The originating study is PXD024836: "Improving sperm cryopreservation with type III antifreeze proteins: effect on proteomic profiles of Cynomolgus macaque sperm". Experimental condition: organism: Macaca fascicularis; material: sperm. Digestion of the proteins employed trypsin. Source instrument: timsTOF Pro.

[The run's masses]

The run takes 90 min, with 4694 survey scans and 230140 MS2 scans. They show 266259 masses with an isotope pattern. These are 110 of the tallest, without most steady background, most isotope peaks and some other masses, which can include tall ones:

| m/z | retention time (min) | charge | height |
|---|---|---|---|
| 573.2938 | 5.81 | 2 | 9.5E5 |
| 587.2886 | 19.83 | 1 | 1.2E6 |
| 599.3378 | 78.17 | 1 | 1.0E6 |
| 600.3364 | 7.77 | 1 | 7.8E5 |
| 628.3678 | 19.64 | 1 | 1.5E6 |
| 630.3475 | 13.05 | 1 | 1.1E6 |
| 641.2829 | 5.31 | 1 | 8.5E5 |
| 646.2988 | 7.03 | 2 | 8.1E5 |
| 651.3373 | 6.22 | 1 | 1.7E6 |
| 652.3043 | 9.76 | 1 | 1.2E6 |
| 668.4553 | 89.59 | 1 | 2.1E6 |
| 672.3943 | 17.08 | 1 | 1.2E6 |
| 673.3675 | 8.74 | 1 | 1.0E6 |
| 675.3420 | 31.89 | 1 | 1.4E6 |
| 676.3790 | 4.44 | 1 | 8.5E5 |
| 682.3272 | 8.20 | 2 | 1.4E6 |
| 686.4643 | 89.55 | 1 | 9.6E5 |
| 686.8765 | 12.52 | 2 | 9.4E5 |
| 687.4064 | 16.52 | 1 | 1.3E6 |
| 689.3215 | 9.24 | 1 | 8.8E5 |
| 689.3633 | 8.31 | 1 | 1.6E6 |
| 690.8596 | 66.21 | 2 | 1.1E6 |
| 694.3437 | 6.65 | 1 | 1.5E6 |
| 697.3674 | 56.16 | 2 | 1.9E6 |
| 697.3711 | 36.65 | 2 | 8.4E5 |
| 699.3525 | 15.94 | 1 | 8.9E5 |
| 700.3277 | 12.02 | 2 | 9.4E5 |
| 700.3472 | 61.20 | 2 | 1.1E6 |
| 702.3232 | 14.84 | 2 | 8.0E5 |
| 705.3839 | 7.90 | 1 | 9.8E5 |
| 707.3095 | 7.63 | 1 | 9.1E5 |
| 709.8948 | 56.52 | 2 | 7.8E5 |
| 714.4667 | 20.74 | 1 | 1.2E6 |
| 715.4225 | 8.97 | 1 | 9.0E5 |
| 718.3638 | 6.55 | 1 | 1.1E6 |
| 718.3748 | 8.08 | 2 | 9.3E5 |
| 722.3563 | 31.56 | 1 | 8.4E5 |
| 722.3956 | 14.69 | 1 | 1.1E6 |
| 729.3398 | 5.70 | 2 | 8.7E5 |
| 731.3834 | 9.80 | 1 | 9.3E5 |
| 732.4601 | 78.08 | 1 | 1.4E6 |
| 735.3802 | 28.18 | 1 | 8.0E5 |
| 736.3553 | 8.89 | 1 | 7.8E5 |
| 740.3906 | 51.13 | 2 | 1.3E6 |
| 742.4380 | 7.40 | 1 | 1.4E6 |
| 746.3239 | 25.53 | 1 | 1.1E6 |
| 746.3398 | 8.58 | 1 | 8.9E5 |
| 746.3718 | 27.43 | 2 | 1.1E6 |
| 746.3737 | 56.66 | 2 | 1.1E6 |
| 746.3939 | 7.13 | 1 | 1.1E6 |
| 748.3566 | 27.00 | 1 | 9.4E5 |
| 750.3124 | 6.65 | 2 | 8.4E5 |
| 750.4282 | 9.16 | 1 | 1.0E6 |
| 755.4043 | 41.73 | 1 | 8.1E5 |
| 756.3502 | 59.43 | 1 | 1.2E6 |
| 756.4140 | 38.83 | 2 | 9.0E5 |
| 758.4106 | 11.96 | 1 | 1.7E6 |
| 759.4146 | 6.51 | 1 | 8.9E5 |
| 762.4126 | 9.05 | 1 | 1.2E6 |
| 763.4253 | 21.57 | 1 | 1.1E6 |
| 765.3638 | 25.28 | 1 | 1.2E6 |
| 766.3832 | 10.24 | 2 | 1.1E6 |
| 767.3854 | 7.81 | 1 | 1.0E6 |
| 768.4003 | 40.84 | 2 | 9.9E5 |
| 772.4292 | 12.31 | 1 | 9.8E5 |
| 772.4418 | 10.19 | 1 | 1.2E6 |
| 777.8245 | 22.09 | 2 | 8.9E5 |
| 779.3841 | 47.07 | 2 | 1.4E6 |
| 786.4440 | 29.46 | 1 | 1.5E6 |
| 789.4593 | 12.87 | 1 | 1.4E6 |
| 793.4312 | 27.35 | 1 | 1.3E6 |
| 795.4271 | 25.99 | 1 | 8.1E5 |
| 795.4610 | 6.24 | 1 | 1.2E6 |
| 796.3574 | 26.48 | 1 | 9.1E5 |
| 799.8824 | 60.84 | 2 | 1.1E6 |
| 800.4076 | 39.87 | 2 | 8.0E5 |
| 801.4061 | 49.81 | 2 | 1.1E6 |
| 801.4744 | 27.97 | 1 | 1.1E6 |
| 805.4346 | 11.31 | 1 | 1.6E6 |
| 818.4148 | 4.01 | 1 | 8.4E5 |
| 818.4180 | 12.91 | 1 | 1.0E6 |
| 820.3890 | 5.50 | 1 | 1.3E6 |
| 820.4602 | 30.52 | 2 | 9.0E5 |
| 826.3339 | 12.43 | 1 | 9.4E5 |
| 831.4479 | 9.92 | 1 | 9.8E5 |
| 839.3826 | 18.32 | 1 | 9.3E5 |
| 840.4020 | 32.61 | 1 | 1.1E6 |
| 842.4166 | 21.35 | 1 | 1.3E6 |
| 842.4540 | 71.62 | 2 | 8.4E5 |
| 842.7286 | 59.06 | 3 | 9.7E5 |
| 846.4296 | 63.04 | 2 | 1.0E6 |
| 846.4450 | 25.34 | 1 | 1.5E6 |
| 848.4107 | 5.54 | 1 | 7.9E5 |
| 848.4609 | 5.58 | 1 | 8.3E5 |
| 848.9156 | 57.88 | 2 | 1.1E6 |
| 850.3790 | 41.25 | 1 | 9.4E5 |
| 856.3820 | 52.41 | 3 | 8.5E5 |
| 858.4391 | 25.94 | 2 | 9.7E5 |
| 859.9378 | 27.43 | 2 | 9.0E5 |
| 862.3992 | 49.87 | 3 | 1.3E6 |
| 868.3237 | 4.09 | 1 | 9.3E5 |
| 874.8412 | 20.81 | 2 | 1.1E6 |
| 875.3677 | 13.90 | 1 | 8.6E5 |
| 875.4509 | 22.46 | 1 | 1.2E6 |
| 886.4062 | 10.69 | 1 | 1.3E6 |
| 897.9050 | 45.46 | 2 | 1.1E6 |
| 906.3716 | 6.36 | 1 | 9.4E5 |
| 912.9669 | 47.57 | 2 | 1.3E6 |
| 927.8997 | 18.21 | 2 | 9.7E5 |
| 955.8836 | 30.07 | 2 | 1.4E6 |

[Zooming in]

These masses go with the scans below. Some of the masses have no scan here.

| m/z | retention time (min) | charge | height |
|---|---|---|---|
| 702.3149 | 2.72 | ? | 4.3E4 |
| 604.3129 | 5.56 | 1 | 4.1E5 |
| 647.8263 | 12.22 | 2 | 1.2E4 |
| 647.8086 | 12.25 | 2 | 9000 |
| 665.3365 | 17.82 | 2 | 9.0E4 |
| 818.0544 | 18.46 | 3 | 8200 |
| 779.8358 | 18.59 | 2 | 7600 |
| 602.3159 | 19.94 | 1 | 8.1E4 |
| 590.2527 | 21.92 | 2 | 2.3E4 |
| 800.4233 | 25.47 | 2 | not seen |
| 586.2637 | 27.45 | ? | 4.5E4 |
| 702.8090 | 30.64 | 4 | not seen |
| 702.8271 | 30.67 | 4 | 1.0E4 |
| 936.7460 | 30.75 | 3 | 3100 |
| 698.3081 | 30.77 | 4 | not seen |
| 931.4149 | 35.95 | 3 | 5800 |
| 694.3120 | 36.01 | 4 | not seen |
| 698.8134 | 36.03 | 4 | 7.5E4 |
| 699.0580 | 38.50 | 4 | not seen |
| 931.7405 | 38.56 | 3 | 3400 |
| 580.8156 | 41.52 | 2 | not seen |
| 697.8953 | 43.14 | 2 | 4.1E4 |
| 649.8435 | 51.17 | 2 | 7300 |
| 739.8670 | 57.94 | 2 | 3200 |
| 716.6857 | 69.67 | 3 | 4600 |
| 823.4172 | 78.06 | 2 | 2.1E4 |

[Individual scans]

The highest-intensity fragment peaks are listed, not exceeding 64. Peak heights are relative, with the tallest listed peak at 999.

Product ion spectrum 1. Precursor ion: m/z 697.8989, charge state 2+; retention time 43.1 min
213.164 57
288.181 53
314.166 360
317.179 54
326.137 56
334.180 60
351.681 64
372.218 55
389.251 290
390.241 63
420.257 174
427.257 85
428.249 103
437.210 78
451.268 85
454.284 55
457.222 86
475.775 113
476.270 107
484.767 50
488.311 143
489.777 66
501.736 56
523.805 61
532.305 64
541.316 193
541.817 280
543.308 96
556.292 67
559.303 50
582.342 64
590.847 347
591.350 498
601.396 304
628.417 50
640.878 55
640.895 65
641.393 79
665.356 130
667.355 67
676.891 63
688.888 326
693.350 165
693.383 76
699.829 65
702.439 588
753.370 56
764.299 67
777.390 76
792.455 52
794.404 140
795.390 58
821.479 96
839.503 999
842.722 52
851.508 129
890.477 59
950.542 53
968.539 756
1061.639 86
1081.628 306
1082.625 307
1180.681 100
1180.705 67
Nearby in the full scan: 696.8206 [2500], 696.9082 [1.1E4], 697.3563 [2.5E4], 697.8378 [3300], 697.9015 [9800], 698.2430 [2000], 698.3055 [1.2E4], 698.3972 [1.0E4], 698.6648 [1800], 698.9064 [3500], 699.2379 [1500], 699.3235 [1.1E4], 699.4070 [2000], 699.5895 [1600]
Ion assignments:
389.251 → y3 +TLR
488.311 → y4 +V
601.396 → y5 +I
702.439 → y6 +T
839.503 → y7 +H
420.257 → y7²⁺
968.539 → y8 +E
484.767 → y8²⁺
1081.628 → y9 +L
541.316 → y9²⁺
1180.705 → y10 +V
590.847 → y10²⁺
314.166 → b3 +DVV
427.257 → b4 +L
556.292 → b5 +E
693.350 → b6 +H
794.404 → b7 +T
372.218 → y3-NH3
821.479 → y7-H2O
950.542 → y8-H2O
475.775 → y8-H2O²⁺
476.270 → y8-NH3²⁺
532.305 → y9-H2O²⁺
582.342 → y10-NH3²⁺
665.356 → a6
688.888 → precursor-H2O²⁺
591.350 → y10²⁺ 13C
1082.625 → y9 13C
Sequence: DVVLEHTIVTLR (firm, 99%)

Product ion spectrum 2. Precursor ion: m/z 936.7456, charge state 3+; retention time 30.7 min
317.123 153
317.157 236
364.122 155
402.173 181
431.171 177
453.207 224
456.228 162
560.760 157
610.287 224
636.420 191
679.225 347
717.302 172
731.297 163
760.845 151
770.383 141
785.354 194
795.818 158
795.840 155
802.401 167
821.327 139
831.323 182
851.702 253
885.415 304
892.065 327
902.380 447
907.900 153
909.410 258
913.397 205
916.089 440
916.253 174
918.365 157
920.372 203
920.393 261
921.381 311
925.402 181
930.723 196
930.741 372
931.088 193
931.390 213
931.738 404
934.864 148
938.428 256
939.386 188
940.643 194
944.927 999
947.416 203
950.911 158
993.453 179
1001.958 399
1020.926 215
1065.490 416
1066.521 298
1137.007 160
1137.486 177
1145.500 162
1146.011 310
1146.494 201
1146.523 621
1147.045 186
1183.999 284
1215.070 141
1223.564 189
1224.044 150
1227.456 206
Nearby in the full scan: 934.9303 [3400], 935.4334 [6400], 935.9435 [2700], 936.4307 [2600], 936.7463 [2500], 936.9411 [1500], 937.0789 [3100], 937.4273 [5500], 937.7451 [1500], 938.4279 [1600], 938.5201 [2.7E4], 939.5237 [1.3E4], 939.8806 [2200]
Ion assignments:
770.383 → y7
885.415 → y8 +D
944.927 → y17²⁺
1065.490 → y19²⁺ +QL
1145.500 → y20²⁺ +C[+57.0215]
1223.564 → y22²⁺ +GV
920.393 → b9
795.840 → b15²⁺
1137.007 → y20-NH3²⁺
1215.070 → y22-NH3²⁺
902.380 → b9-H2O
930.741 → precursor-H2O³⁺
931.088 → precursor-NH3³⁺
1146.011 → y20²⁺ 13C
Sequence: ASGM[+15.9949]GVC[+57.0215]QLPGESHYVSFDGSNHSIR (good, 90%)

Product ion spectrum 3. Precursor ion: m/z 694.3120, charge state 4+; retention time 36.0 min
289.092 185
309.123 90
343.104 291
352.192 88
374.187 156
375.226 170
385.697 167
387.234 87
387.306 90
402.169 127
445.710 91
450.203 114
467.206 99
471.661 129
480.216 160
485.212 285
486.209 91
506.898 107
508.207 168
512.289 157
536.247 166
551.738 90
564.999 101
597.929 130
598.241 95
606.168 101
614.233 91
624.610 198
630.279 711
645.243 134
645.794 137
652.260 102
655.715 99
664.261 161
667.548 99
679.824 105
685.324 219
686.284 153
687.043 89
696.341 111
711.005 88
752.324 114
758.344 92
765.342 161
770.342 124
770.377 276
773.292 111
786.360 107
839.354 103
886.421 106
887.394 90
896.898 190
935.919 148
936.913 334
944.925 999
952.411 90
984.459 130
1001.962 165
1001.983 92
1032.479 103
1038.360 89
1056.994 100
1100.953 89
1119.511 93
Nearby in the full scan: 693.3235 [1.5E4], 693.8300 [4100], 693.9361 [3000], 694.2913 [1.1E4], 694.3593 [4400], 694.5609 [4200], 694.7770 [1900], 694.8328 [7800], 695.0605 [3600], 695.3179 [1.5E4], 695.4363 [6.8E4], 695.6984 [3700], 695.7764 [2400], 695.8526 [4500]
Ion assignments:
375.226 → y3 +SIR
512.289 → y4 +H
770.377 → y7 +GSN
385.697 → y7²⁺
1032.479 → y9 +FD
1119.511 → y10 +S
506.898 → y13³⁺ +HYV
597.929 → y16³⁺ +GES
944.925 → y17²⁺ +P
630.279 → y17³⁺
485.212 → b6
645.243 → b7 +C[+57.0215]
773.292 → b8 +Q
696.341 → y6-NH3
551.738 → y10-NH3²⁺
887.394 → y16-H2O²⁺
935.919 → y17-H2O²⁺
1056.994 → y19-NH3²⁺
467.206 → b6-H2O
936.913 → b18-NH3²⁺
289.092 → internal-C[+57.0215]Q
508.207 → internal-PGESH
Sequence: AS[-18.0106]GMGVC[+57.0215]QLPGESHYVSFDGSNHSIR (speculative, 30%)

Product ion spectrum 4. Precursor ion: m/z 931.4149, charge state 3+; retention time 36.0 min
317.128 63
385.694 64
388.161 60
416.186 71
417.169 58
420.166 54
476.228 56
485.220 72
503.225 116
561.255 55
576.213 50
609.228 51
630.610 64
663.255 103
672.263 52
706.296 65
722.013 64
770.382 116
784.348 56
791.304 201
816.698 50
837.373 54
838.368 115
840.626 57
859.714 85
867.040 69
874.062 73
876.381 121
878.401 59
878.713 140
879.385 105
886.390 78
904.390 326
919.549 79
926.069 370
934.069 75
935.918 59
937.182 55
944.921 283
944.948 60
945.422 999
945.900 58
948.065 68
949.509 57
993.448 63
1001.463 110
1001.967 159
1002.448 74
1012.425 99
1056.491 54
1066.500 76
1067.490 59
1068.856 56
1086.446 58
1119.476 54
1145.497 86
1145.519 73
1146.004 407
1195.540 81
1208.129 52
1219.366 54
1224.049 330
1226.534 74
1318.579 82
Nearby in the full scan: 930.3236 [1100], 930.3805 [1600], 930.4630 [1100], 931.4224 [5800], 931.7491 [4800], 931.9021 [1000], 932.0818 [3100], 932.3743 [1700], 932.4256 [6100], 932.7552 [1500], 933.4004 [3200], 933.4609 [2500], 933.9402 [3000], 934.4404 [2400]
Against scan 2, this peptide measures about 15.99 Da lighter. Recurring here: that scan's y7, y17²⁺ and y20²⁺. Moved by the same mass: that scan's b9 to 904.390.
Ion assignments:
770.382 → y7
385.694 → y7²⁺
944.921 → y17²⁺
1145.519 → y20²⁺ +C[+57.0215]QL
859.714 → y23³⁺ +MGV
503.225 → b6
663.255 → b7 +C[+57.0215]
791.304 → b8 +Q
904.390 → b9 +L
1001.463 → b10 +P
706.296 → b14²⁺
837.373 → b16²⁺ +YV
935.918 → y17-H2O²⁺
1056.491 → y19-H2O²⁺
485.220 → b6-H2O
886.390 → b9-H2O
945.422 → b18-H2O²⁺
945.900 → b18-NH3²⁺
388.161 → internal-VC[+57.0215]Q
Sequence: ASGMGVC[+57.0215]QLPGESHYVSFDGSNHSIR (good, 90%)

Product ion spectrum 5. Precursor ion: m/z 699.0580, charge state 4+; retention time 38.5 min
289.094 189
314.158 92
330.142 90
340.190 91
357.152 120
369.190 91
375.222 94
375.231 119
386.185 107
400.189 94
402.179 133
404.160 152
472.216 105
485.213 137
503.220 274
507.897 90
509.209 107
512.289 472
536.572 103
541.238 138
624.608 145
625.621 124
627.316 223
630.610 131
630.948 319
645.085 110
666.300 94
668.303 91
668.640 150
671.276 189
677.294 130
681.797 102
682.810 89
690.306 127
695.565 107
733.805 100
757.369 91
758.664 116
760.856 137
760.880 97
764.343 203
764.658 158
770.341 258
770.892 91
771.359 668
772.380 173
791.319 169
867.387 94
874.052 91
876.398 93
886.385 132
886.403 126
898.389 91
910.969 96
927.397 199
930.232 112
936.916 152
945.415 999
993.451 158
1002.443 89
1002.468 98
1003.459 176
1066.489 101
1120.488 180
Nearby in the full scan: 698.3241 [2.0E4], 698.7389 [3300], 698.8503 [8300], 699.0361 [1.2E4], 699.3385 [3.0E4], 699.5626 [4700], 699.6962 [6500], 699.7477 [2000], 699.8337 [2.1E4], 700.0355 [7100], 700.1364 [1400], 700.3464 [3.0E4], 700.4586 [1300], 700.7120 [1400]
Relative to scan 4, this peptide measures about 0.98 Da heavier. Shared peaks include that scan's b6 and b8. Moved by the same mass, divided by the ion's charge: scan 4's y7 to 771.359, y7²⁺ to 386.185, y17²⁺ to 945.415.
Ion assignments:
375.231 → y3 +SIR
512.289 → y4 +H
627.316 → y5 +N[+0.9840]
314.158 → y5²⁺
771.359 → y7 +GS
386.185 → y7²⁺
886.403 → y8 +D
1120.488 → y10 +SF
945.415 → y17²⁺
630.610 → y17³⁺
668.303 → y18³⁺ +L
764.343 → y20³⁺ +C[+57.0215]Q
404.160 → b5
503.220 → b6 +V
791.319 → b8 +C[+57.0215]Q
682.810 → y12-H2O²⁺
936.916 → y17-NH3²⁺
993.451 → y18-NH3²⁺
485.213 → b6-H2O
886.385 → b9-H2O
402.179 → internal-C[+57.0215]QL
671.276 → internal-PGESHY
668.640 → y18³⁺ 13C
Sequence: ASGMGVC[+57.0215]QLPGESHYVSFDGSN[+0.9840]HSIR (good, 90%)

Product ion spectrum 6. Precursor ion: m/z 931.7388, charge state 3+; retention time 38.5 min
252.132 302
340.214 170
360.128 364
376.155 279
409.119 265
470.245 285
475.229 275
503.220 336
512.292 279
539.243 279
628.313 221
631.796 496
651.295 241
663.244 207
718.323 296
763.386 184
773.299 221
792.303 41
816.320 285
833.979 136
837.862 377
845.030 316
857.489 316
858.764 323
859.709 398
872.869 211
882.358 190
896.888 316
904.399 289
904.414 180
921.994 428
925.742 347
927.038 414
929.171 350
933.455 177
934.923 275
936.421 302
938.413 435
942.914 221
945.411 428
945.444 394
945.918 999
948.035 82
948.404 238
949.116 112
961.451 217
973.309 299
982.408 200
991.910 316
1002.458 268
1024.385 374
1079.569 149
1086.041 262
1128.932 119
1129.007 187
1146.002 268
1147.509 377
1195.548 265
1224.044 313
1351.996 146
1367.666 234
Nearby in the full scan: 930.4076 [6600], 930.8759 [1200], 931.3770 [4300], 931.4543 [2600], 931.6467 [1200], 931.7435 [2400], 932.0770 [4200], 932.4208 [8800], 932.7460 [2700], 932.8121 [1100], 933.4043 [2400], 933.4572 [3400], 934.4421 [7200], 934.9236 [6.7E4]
Ion assignments:
512.292 → y4
896.888 → y16²⁺
945.411 → y17²⁺ +P
1146.002 → y20²⁺ +C[+57.0215]QL
1195.548 → y21²⁺ +V
1224.044 → y22²⁺ +G
503.220 → b6
663.244 → b7 +C[+57.0215]
904.399 → b9 +QL
936.421 → y17-H2O²⁺
773.299 → b8-H2O
945.918 → b18-NH3²⁺
475.229 → a6
925.742 → precursor-H2O³⁺
Sequence: ASGMGVC[+57.0215]QLPGESHYVSFDGSN[+0.9840]HSIR (tentative, 45%)

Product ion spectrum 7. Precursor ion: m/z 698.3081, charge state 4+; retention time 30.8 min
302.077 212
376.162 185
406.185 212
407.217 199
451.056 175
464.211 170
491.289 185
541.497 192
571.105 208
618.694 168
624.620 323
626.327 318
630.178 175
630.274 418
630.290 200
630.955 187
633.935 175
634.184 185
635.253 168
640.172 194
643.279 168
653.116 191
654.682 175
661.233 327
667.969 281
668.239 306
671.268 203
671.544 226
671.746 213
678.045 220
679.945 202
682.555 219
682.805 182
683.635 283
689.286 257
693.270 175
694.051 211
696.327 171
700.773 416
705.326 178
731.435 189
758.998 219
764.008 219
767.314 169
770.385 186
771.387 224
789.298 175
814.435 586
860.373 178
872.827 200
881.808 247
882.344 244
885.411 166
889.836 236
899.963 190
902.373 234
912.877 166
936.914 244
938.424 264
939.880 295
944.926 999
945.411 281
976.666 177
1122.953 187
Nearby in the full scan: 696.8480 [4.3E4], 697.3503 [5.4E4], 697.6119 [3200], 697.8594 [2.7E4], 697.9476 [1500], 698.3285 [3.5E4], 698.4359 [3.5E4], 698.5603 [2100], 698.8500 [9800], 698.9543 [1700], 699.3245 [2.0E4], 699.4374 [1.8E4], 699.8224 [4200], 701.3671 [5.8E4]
Ion assignments:
626.327 → y5
770.385 → y7 +GS
885.411 → y8 +D
944.926 → y17²⁺
630.290 → y17³⁺
667.969 → y18³⁺ +L
764.008 → y20³⁺ +C[+57.0215]Q
661.233 → b7
789.298 → b8 +Q
902.373 → b9 +L
696.327 → y6-NH3
682.805 → y12-NH3²⁺
694.051 → precursor-NH3⁴⁺
Sequence: AS[-18.0106]GM[+15.9949]GVC[+57.0215]QLPGESHYVSFDGSNHSIR (speculative, 35%)

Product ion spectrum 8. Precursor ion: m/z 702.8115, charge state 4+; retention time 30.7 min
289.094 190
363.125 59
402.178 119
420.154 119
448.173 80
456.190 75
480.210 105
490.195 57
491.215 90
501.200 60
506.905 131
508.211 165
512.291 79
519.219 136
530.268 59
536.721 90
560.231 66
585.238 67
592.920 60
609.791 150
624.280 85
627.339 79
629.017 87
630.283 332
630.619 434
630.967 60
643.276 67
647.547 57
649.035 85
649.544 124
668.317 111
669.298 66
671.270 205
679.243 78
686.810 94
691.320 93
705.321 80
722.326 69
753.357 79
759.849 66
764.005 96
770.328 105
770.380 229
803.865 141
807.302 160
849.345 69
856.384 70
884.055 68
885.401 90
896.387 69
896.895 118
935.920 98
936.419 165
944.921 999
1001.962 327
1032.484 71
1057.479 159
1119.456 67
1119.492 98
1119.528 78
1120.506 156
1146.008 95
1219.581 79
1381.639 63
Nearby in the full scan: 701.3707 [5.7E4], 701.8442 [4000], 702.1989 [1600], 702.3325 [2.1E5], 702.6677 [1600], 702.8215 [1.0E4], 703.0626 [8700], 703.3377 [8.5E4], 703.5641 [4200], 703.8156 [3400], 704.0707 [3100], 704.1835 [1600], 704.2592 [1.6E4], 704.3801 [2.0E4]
The same neutral mass as scan 2, at another charge and at about the same time. The peaks in common include scan 2's y7, y8 and y17²⁺.
Ion assignments:
512.291 → y4
770.380 → y7 +GSN
885.401 → y8 +D
1032.484 → y9 +F
1119.492 → y10 +S
609.791 → y11²⁺ +V
1381.639 → y12 +Y
691.320 → y12²⁺
759.849 → y13²⁺ +H
506.905 → y13³⁺
896.387 → y16²⁺ +GES
944.921 → y17²⁺ +P
630.283 → y17³⁺
764.005 → y20³⁺ +C[+57.0215]QL
649.035 → y23⁴⁺ +M[+15.9949]GV
884.055 → y24³⁺ +G
363.125 → b4
420.154 → b5 +G
519.219 → b6 +V
679.243 → b7 +C[+57.0215]
807.302 → b8 +Q
753.357 → y7-NH3
935.920 → y17-H2O²⁺
936.419 → y17-NH3²⁺
501.200 → b6-H2O
856.384 → b9-CH4SO
686.810 → precursor-CH4SO⁴⁺
289.094 → internal-C[+57.0215]Q
402.178 → internal-C[+57.0215]QL
508.211 → internal-PGESH
671.270 → internal-PGESHY
630.619 → y17³⁺ 13C
896.895 → y16²⁺ 13C
Sequence: ASGM[+15.9949]GVC[+57.0215]QLPGESHYVSFDGSNHSIR (firm, 99%)

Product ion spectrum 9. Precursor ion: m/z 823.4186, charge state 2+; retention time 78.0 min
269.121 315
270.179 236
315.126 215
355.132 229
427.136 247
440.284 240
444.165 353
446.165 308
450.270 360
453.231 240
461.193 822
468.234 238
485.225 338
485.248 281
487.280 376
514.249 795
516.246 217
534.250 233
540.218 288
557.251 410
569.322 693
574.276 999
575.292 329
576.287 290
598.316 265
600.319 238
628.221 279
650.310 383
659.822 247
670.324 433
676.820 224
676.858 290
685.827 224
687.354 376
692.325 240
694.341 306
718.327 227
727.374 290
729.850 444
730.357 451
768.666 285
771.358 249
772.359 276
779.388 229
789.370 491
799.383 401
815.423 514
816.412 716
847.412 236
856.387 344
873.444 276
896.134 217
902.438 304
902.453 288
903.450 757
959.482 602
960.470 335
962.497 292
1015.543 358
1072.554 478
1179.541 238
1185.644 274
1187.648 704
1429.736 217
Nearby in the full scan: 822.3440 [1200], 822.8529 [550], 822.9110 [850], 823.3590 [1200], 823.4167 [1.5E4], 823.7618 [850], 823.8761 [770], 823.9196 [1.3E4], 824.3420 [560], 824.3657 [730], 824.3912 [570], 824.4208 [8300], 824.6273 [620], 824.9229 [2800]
Ion assignments:
461.193 → y4
574.276 → y5 +L
687.354 → y6 +I
815.423 → y7 +Q
962.497 → y8 +F
569.322 → b6
959.482 → b9 +DFQ
1072.554 → b10 +I
1185.644 → b11 +L
315.126 → y3-NH3
444.165 → y4-NH3
557.251 → y5-NH3
670.324 → y6-NH3
450.270 → b5-H2O
Sequence: GLPSITDFQILENQA (good, 90%)

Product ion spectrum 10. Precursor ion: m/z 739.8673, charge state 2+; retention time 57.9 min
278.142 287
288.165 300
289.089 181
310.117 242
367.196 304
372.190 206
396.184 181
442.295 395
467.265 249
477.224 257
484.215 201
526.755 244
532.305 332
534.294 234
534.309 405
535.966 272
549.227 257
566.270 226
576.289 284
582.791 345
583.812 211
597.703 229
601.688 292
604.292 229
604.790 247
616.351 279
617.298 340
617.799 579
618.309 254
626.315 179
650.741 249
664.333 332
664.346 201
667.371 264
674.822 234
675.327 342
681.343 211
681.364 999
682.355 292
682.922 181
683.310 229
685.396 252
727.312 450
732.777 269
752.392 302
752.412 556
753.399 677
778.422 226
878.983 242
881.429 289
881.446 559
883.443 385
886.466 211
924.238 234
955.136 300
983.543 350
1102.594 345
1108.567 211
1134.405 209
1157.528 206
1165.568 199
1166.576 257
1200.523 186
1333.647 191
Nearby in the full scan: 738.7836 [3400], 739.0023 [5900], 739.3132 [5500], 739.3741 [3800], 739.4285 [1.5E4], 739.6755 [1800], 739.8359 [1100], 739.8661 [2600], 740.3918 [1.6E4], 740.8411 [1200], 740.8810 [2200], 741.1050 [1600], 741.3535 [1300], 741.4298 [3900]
Ion assignments:
534.309 → y4
681.364 → y5 +F
752.412 → y6 +A
881.446 → y7 +E
582.791 → y9²⁺ +PW
626.315 → y10²⁺ +S
664.346 → y5-NH3
617.298 → y10-H2O²⁺
617.799 → y10-NH3²⁺
674.822 → y11-NH3²⁺
484.215 → internal-PWEA
675.327 → y11-NH3²⁺ 13C
Sequence: LNSPWEAFPVYR (firm, 99%)

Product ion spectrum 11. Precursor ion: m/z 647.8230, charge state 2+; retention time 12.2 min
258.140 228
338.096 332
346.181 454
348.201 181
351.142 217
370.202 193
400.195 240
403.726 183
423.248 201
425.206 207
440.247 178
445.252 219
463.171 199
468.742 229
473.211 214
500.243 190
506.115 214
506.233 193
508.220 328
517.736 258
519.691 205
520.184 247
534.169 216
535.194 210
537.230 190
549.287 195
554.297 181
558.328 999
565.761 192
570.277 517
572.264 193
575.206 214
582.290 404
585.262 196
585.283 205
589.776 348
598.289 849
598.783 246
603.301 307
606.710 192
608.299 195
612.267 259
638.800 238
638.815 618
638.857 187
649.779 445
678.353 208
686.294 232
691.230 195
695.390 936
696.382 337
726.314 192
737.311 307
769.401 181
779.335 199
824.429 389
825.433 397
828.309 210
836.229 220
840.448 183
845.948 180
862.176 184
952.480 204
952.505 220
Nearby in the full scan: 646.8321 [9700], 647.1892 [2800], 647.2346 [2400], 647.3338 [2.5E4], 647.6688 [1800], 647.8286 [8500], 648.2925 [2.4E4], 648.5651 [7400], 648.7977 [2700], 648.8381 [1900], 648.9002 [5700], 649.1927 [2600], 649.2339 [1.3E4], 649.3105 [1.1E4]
Ion assignments:
346.181 → y3 +NGR
445.252 → y4 +V
558.328 → y5 +L
695.390 → y6 +H
348.201 → y6²⁺
824.429 → y7 +E
952.505 → y8 +Q
598.289 → y11²⁺ +GAD
737.311 → b7
678.353 → y6-NH3
589.776 → y11-NH3²⁺
638.815 → precursor-H2O²⁺
825.433 → y7 13C
Sequence: VGADQEHLVNGR (firm, 99%)

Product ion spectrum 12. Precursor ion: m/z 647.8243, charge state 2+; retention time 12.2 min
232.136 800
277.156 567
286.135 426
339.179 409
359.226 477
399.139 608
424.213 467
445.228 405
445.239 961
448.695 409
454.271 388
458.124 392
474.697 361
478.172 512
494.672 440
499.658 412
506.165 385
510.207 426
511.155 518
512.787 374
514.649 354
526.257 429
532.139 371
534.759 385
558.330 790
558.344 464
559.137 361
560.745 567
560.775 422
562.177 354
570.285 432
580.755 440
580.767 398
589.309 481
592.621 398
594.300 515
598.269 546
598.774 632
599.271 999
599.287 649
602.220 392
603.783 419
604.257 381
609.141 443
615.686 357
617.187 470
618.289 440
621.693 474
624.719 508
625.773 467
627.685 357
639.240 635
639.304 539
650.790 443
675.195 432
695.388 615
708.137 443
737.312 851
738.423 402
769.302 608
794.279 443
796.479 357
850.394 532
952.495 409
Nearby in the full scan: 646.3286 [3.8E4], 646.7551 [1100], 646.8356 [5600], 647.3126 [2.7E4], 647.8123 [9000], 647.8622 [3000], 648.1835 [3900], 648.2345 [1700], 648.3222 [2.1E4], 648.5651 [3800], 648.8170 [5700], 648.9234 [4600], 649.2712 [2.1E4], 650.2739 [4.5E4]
Same precursor as scan 11 and at about the same time. Shared peaks include that scan's b7, y5, y6 and y8.
Ion assignments:
232.136 → y2 +GR
445.239 → y4 +VN
558.330 → y5 +L
695.388 → y6 +H
952.495 → y8 +QE
737.312 → b7
850.394 → b8 +L
560.775 → b11²⁺ +VNG
639.304 → precursor-NH3²⁺
Sequence: VGADQEHLVNGR (firm, 99%)

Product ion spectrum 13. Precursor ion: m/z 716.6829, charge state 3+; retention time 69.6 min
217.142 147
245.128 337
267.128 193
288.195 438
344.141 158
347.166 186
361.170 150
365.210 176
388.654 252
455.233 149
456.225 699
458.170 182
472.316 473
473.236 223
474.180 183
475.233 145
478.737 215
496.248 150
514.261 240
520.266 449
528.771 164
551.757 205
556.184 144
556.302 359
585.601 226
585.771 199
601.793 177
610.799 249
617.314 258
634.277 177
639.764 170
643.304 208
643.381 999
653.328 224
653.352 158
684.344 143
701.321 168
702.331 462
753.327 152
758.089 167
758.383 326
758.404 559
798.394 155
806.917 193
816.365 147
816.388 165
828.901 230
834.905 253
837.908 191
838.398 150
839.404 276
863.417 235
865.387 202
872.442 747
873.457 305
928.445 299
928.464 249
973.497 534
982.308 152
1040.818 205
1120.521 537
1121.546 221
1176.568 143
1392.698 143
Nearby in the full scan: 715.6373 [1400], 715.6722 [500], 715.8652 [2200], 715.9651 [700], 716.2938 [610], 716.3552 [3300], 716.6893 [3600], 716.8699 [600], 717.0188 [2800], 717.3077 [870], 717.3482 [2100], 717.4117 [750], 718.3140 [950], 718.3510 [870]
Ion assignments:
288.195 → y2 +LR
472.316 → y4 +AI
643.381 → y6 +GN
758.404 → y7 +D
872.442 → y8 +N
973.497 → y9 +T
1120.521 → y10 +M[+15.9949]
837.908 → y16²⁺
245.128 → b2 +ML
473.236 → b4 +LD
701.321 → b6 +PM
928.464 → b9 +GGI
478.737 → y9-NH3²⁺
551.757 → y10-H2O²⁺
601.793 → y11-NH3²⁺
828.901 → y16-H2O²⁺
455.233 → b4-H2O
702.331 → b6 13C
Sequence: MLLDPMGGIVM[+15.9949]TNDGNAILR picked at isotope +1 (good, 85%)

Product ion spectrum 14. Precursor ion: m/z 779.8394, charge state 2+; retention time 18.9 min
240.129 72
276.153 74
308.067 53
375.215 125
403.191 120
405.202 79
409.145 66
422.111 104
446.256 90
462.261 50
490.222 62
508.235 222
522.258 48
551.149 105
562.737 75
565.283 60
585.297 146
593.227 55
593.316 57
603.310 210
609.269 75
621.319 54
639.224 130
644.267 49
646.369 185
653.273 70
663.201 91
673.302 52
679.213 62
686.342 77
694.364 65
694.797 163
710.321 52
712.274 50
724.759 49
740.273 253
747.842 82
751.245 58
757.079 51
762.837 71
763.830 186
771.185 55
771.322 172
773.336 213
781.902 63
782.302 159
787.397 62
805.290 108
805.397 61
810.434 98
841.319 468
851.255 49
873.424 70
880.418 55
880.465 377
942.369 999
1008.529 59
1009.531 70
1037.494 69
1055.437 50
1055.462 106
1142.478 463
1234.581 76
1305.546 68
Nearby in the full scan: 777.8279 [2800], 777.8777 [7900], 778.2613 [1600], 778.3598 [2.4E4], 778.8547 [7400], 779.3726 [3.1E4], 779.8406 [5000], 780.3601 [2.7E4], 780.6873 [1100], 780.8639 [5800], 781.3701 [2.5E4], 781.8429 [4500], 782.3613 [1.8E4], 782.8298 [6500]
Ion assignments:
276.153 → y2 +EK
375.215 → y3 +V
446.256 → y4 +A
646.369 → y6 +SL
880.465 → y8 +AY
1008.529 → y9 +Q
308.067 → b2 +M[+15.9949]C[+57.0215]
422.111 → b3 +N
551.149 → b4 +E
679.213 → b5 +Q
1234.581 → y11-NH3
747.842 → precursor-CH4SO²⁺
771.322 → precursor-NH3²⁺
1009.531 → y9 13C
Sequence: M[+15.9949]C[+57.0215]NEQAYSLAVEK (tentative, 50%); or M[+15.9949]C[+57.0215]NEQAYSIAVEK (tentative, 50%)

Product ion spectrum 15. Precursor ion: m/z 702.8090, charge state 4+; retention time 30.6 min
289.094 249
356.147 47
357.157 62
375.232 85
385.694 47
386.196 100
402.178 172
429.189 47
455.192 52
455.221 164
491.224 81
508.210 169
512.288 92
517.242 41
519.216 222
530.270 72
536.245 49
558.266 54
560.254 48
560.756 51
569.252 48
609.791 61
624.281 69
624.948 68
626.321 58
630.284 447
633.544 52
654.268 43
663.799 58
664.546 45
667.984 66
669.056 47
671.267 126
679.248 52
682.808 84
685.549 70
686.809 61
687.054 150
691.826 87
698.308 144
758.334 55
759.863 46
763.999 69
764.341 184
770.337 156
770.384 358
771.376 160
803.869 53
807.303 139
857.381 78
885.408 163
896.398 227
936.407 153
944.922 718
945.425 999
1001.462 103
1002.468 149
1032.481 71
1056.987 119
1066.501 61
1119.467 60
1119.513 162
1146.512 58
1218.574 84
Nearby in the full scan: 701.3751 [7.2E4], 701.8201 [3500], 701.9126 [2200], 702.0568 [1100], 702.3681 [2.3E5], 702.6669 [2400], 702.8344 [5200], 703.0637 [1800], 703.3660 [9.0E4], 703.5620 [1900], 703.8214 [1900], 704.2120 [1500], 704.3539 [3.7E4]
The same neutral mass as scan 2, at another charge and at about the same time. Recurring here: scan 2's y7, y8 and y17²⁺.
Ion assignments:
375.232 → y3 +SIR
512.288 → y4 +H
770.384 → y7 +GSN
385.694 → y7²⁺
885.408 → y8 +D
1032.481 → y9 +F
1119.513 → y10 +S
560.254 → y10²⁺
1218.574 → y11 +V
609.791 → y11²⁺
896.398 → y16²⁺
944.922 → y17²⁺ +P
630.284 → y17³⁺
1001.462 → y18²⁺ +L
667.984 → y18³⁺
763.999 → y20³⁺ +C[+57.0215]Q
519.216 → b6
679.248 → b7 +C[+57.0215]
807.303 → b8 +Q
682.808 → y12-NH3²⁺
936.407 → y17-NH3²⁺
1056.987 → y19-NH3²⁺
455.221 → b6-CH4SO
491.224 → a6
686.809 → precursor-CH4SO⁴⁺
698.308 → precursor-H2O⁴⁺
289.094 → internal-C[+57.0215]Q
402.178 → internal-C[+57.0215]QL
508.210 → internal-PGESH
671.267 → internal-PGESHY
560.756 → y10²⁺ 13C
687.054 → precursor-CH4SO⁴⁺ 13C
945.425 → y17²⁺ 13C
Sequence: ASGM[+15.9949]GVC[+57.0215]QLPGESHYVSFDGSNHSIR (firm, 99%)

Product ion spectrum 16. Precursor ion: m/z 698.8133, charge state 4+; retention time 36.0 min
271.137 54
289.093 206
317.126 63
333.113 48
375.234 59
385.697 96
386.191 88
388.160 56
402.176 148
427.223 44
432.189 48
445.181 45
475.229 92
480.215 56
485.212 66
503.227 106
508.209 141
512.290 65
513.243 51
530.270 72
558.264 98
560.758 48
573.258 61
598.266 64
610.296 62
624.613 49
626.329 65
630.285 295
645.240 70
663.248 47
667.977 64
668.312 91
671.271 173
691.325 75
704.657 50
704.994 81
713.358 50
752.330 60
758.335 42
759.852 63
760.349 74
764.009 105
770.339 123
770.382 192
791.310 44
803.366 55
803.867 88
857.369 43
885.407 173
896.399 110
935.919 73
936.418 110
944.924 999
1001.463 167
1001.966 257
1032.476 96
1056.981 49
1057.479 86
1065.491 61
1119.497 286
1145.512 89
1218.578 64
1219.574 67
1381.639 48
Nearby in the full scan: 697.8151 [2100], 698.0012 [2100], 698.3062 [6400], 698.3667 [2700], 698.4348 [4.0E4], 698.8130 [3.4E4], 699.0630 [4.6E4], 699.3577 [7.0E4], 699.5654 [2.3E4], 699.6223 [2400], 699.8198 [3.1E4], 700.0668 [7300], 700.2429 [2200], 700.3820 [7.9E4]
Same neutral mass as scan 4, at another charge and at about the same time. Recurring here: scan 4's b6, b7, b8, y7, y7²⁺, y17²⁺ and y20²⁺.
Ion assignments:
375.234 → y3 +SIR
512.290 → y4 +H
626.329 → y5 +N
713.358 → y6 +S
770.382 → y7 +G
385.697 → y7²⁺
885.407 → y8 +D
1032.476 → y9 +F
1119.497 → y10 +S
1218.578 → y11 +V
1381.639 → y12 +Y
691.325 → y12²⁺
759.852 → y13²⁺ +H
803.366 → y14²⁺ +S
896.399 → y16²⁺ +GE
944.924 → y17²⁺ +P
630.285 → y17³⁺
667.977 → y18³⁺ +L
1065.491 → y19²⁺ +Q
1145.512 → y20²⁺ +C[+57.0215]
764.009 → y20³⁺
503.227 → b6
663.248 → b7 +C[+57.0215]
791.310 → b8 +Q
935.919 → y17-H2O²⁺
936.418 → y17-NH3²⁺
1056.981 → y19-NH3²⁺
485.212 → b6-H2O
645.240 → b7-H2O
475.229 → a6
289.093 → internal-C[+57.0215]Q
317.126 → internal-GVC[+57.0215]
388.160 → internal-VC[+57.0215]Q
402.176 → internal-C[+57.0215]QL
445.181 → internal-GVC[+57.0215]Q
508.209 → internal-PGESH
671.271 → internal-PGESHY
668.312 → y18³⁺ 13C
760.349 → y13²⁺ 13C
803.867 → y14²⁺ 13C
1057.479 → y19-NH3²⁺ 13C
1219.574 → y11 13C
Sequence: ASGMGVC[+57.0215]QLPGESHYVSFDGSNHSIR (firm, 99%)

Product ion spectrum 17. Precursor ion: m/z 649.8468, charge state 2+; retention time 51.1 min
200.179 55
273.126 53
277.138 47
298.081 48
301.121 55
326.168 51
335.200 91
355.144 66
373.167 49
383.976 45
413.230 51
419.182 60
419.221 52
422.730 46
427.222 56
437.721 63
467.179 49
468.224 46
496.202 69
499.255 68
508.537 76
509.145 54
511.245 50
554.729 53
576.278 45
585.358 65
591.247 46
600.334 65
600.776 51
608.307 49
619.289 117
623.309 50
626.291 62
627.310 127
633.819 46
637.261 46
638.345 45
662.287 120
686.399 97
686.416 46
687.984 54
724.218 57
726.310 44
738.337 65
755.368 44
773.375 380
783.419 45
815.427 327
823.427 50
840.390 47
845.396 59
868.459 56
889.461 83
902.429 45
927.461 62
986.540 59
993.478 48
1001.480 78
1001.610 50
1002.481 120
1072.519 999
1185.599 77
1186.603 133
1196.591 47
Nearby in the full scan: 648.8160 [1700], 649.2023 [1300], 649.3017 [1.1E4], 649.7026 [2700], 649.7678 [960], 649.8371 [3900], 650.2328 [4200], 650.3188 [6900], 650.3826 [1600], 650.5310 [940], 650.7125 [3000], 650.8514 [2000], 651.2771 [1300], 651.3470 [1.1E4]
Ion assignments:
773.375 → y6
1001.480 → y8 +DI
1072.519 → y9 +A
1185.599 → y10 +I
608.307 → y5-H2O
755.368 → y6-H2O
868.459 → y7-H2O
Sequence: IIADIFQYTSK (good, 90%)

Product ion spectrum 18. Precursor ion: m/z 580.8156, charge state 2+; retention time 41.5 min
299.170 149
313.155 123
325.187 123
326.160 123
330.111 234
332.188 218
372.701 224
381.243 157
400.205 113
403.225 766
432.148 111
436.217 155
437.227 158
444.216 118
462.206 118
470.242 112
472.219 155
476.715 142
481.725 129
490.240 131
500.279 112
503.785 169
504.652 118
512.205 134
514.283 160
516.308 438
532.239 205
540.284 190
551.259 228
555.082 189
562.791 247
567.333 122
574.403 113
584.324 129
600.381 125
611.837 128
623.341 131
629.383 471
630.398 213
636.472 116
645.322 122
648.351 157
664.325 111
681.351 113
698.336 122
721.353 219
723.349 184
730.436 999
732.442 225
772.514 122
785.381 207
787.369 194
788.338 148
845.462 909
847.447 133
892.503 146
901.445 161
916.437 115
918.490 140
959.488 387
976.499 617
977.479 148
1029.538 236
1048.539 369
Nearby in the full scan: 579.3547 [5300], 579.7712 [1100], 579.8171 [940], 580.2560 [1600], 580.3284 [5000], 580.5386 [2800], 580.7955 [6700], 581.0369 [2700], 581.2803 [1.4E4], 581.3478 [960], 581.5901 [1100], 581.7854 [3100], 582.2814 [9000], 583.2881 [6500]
Ion assignments:
332.188 → y3 +NAK
403.225 → y4 +A
516.308 → y5 +L
629.383 → y6 +I
730.436 → y7 +T
845.462 → y8 +D
976.499 → y9 +M
532.239 → b5
645.322 → b6 +I
1029.538 → y10-H2O
299.170 → internal-LAN
Sequence: LAMDTILANAK (firm, 99%)

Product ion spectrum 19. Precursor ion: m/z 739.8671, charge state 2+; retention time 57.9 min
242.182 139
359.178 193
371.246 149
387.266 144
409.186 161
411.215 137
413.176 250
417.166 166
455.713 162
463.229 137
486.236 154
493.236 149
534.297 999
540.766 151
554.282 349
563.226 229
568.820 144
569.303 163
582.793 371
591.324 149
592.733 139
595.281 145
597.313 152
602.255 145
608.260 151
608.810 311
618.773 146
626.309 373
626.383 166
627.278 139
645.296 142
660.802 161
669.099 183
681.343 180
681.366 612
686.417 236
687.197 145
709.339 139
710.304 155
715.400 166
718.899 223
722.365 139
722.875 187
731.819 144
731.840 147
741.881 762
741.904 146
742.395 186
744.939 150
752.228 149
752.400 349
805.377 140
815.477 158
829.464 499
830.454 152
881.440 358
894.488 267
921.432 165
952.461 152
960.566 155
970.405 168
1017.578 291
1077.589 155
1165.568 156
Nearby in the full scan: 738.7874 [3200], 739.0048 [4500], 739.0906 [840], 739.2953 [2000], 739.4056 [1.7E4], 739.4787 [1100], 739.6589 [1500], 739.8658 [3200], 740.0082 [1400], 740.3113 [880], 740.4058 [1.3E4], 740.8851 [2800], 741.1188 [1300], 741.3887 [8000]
The same precursor as scan 10 and at about the same time. Shared peaks include scan 10's y4, y5, y6, y7, y9²⁺ and y10²⁺.
Ion assignments:
534.297 → y4
681.366 → y5 +F
752.400 → y6 +A
881.440 → y7 +E
582.793 → y9²⁺ +PW
626.309 → y10²⁺ +S
710.304 → b6-NH3
413.176 → internal-PWE
Sequence: LNSPWEAFPVYR (firm, 99%)

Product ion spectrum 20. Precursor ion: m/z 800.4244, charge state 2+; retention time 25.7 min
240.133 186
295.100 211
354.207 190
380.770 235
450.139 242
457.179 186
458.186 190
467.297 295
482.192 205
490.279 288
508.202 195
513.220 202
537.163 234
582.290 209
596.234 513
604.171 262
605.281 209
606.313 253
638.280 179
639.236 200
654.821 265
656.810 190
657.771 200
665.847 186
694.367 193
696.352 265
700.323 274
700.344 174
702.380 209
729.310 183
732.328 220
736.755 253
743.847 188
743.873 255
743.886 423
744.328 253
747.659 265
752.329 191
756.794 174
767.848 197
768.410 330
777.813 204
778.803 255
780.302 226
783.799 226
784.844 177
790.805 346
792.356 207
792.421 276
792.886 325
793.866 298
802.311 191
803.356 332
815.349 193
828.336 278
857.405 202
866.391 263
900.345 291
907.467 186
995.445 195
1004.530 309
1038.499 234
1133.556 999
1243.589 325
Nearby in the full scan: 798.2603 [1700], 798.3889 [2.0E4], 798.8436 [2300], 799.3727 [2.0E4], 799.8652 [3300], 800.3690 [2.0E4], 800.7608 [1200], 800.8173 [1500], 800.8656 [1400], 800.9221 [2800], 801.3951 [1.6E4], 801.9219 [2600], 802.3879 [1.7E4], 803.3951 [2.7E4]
Ion assignments:
1133.556 → y12
743.886 → y15²⁺ +PQK
467.297 → b4
Sequence: LPQKPSGGTSIC[+57.0215]GGLK (tentative, 60%)

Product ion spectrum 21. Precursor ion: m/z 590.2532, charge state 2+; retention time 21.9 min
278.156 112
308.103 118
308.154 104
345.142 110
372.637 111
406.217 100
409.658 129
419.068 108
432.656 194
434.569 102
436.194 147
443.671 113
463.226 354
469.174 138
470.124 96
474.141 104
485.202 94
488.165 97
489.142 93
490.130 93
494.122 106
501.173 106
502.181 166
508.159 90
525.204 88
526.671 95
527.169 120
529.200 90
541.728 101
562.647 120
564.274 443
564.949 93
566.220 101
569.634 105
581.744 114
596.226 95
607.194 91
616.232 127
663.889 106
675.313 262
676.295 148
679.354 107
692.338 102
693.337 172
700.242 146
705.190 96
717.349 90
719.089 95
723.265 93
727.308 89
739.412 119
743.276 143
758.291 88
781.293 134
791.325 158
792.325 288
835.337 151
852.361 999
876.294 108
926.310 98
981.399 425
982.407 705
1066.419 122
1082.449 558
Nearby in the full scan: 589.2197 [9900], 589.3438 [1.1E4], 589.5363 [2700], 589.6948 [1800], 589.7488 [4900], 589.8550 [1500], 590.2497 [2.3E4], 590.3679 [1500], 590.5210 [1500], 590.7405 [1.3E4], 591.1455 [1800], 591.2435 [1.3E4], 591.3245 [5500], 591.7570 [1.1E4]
Ion assignments:
463.226 → y4
564.274 → y5 +T
692.338 → y6 +Q
852.361 → y7 +C[+57.0215]
981.399 → y8 +E
1082.449 → y9 +T
541.728 → y9²⁺
616.232 → b5
675.313 → y6-NH3
835.337 → y7-NH3
581.744 → precursor-NH3²⁺
Sequence: PTEC[+57.0215]QTGQMK (firm, 99%)

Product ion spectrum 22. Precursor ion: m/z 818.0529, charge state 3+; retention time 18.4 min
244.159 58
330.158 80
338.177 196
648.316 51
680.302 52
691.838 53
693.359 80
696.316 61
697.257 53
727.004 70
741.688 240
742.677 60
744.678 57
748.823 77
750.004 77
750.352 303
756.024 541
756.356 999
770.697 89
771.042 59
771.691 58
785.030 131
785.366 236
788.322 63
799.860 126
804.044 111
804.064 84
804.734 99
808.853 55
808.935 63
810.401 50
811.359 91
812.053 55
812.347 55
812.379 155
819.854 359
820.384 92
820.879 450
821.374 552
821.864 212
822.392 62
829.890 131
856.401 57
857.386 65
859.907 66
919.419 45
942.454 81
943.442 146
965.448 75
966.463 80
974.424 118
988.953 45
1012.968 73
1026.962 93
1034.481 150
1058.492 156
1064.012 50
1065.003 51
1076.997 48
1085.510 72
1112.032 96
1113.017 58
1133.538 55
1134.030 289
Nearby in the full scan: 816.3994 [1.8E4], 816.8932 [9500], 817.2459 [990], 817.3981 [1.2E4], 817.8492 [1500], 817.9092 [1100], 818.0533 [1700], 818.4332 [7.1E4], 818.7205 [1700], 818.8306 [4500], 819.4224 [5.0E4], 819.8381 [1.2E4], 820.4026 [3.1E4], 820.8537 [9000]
Ion assignments: no ion series assigned
Sequence: no peptide assigned

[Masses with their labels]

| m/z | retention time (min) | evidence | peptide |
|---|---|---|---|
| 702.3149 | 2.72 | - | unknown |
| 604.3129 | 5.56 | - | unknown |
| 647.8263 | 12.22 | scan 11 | VGADQEHLVNGR |
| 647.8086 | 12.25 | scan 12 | VGADQEHLVNGR |
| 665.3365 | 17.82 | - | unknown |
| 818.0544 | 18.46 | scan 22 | unknown |
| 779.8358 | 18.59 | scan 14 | M[+15.9949]C[+57.0215]NEQAYSLAVEK (I or L uncertain) |
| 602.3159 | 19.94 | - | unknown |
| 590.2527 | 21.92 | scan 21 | PTEC[+57.0215]QTGQMK |
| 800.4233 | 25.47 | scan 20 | LPQKPSGGTSIC[+57.0215]GGLK (uncertain) |
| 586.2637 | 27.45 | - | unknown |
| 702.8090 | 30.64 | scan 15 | ASGM[+15.9949]GVC[+57.0215]QLPGESHYVSFDGSNHSIR |
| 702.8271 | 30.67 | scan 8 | ASGM[+15.9949]GVC[+57.0215]QLPGESHYVSFDGSNHSIR |
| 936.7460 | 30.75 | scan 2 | ASGM[+15.9949]GVC[+57.0215]QLPGESHYVSFDGSNHSIR |
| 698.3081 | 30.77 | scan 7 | AS[-18.0106]GM[+15.9949]GVC[+57.0215]QLPGESHYVSFDGSNHSIR (only a guess) |
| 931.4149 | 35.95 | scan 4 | ASGMGVC[+57.0215]QLPGESHYVSFDGSNHSIR |
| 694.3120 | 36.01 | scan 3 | AS[-18.0106]GMGVC[+57.0215]QLPGESHYVSFDGSNHSIR (only a guess) |
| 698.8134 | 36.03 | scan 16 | ASGMGVC[+57.0215]QLPGESHYVSFDGSNHSIR |
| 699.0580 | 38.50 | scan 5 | ASGMGVC[+57.0215]QLPGESHYVSFDGSN[+0.9840]HSIR |
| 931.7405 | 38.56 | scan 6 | ASGMGVC[+57.0215]QLPGESHYVSFDGSN[+0.9840]HSIR (only a guess) |
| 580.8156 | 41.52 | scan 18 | LAMDTILANAK |
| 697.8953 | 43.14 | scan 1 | DVVLEHTIVTLR |
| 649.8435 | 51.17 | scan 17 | IIADIFQYTSK |
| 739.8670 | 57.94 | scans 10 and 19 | LNSPWEAFPVYR |
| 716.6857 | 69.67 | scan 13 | MLLDPMGGIVM[+15.9949]TNDGNAILR picked at isotope +1 |
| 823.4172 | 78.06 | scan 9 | GLPSITDFQILENQA |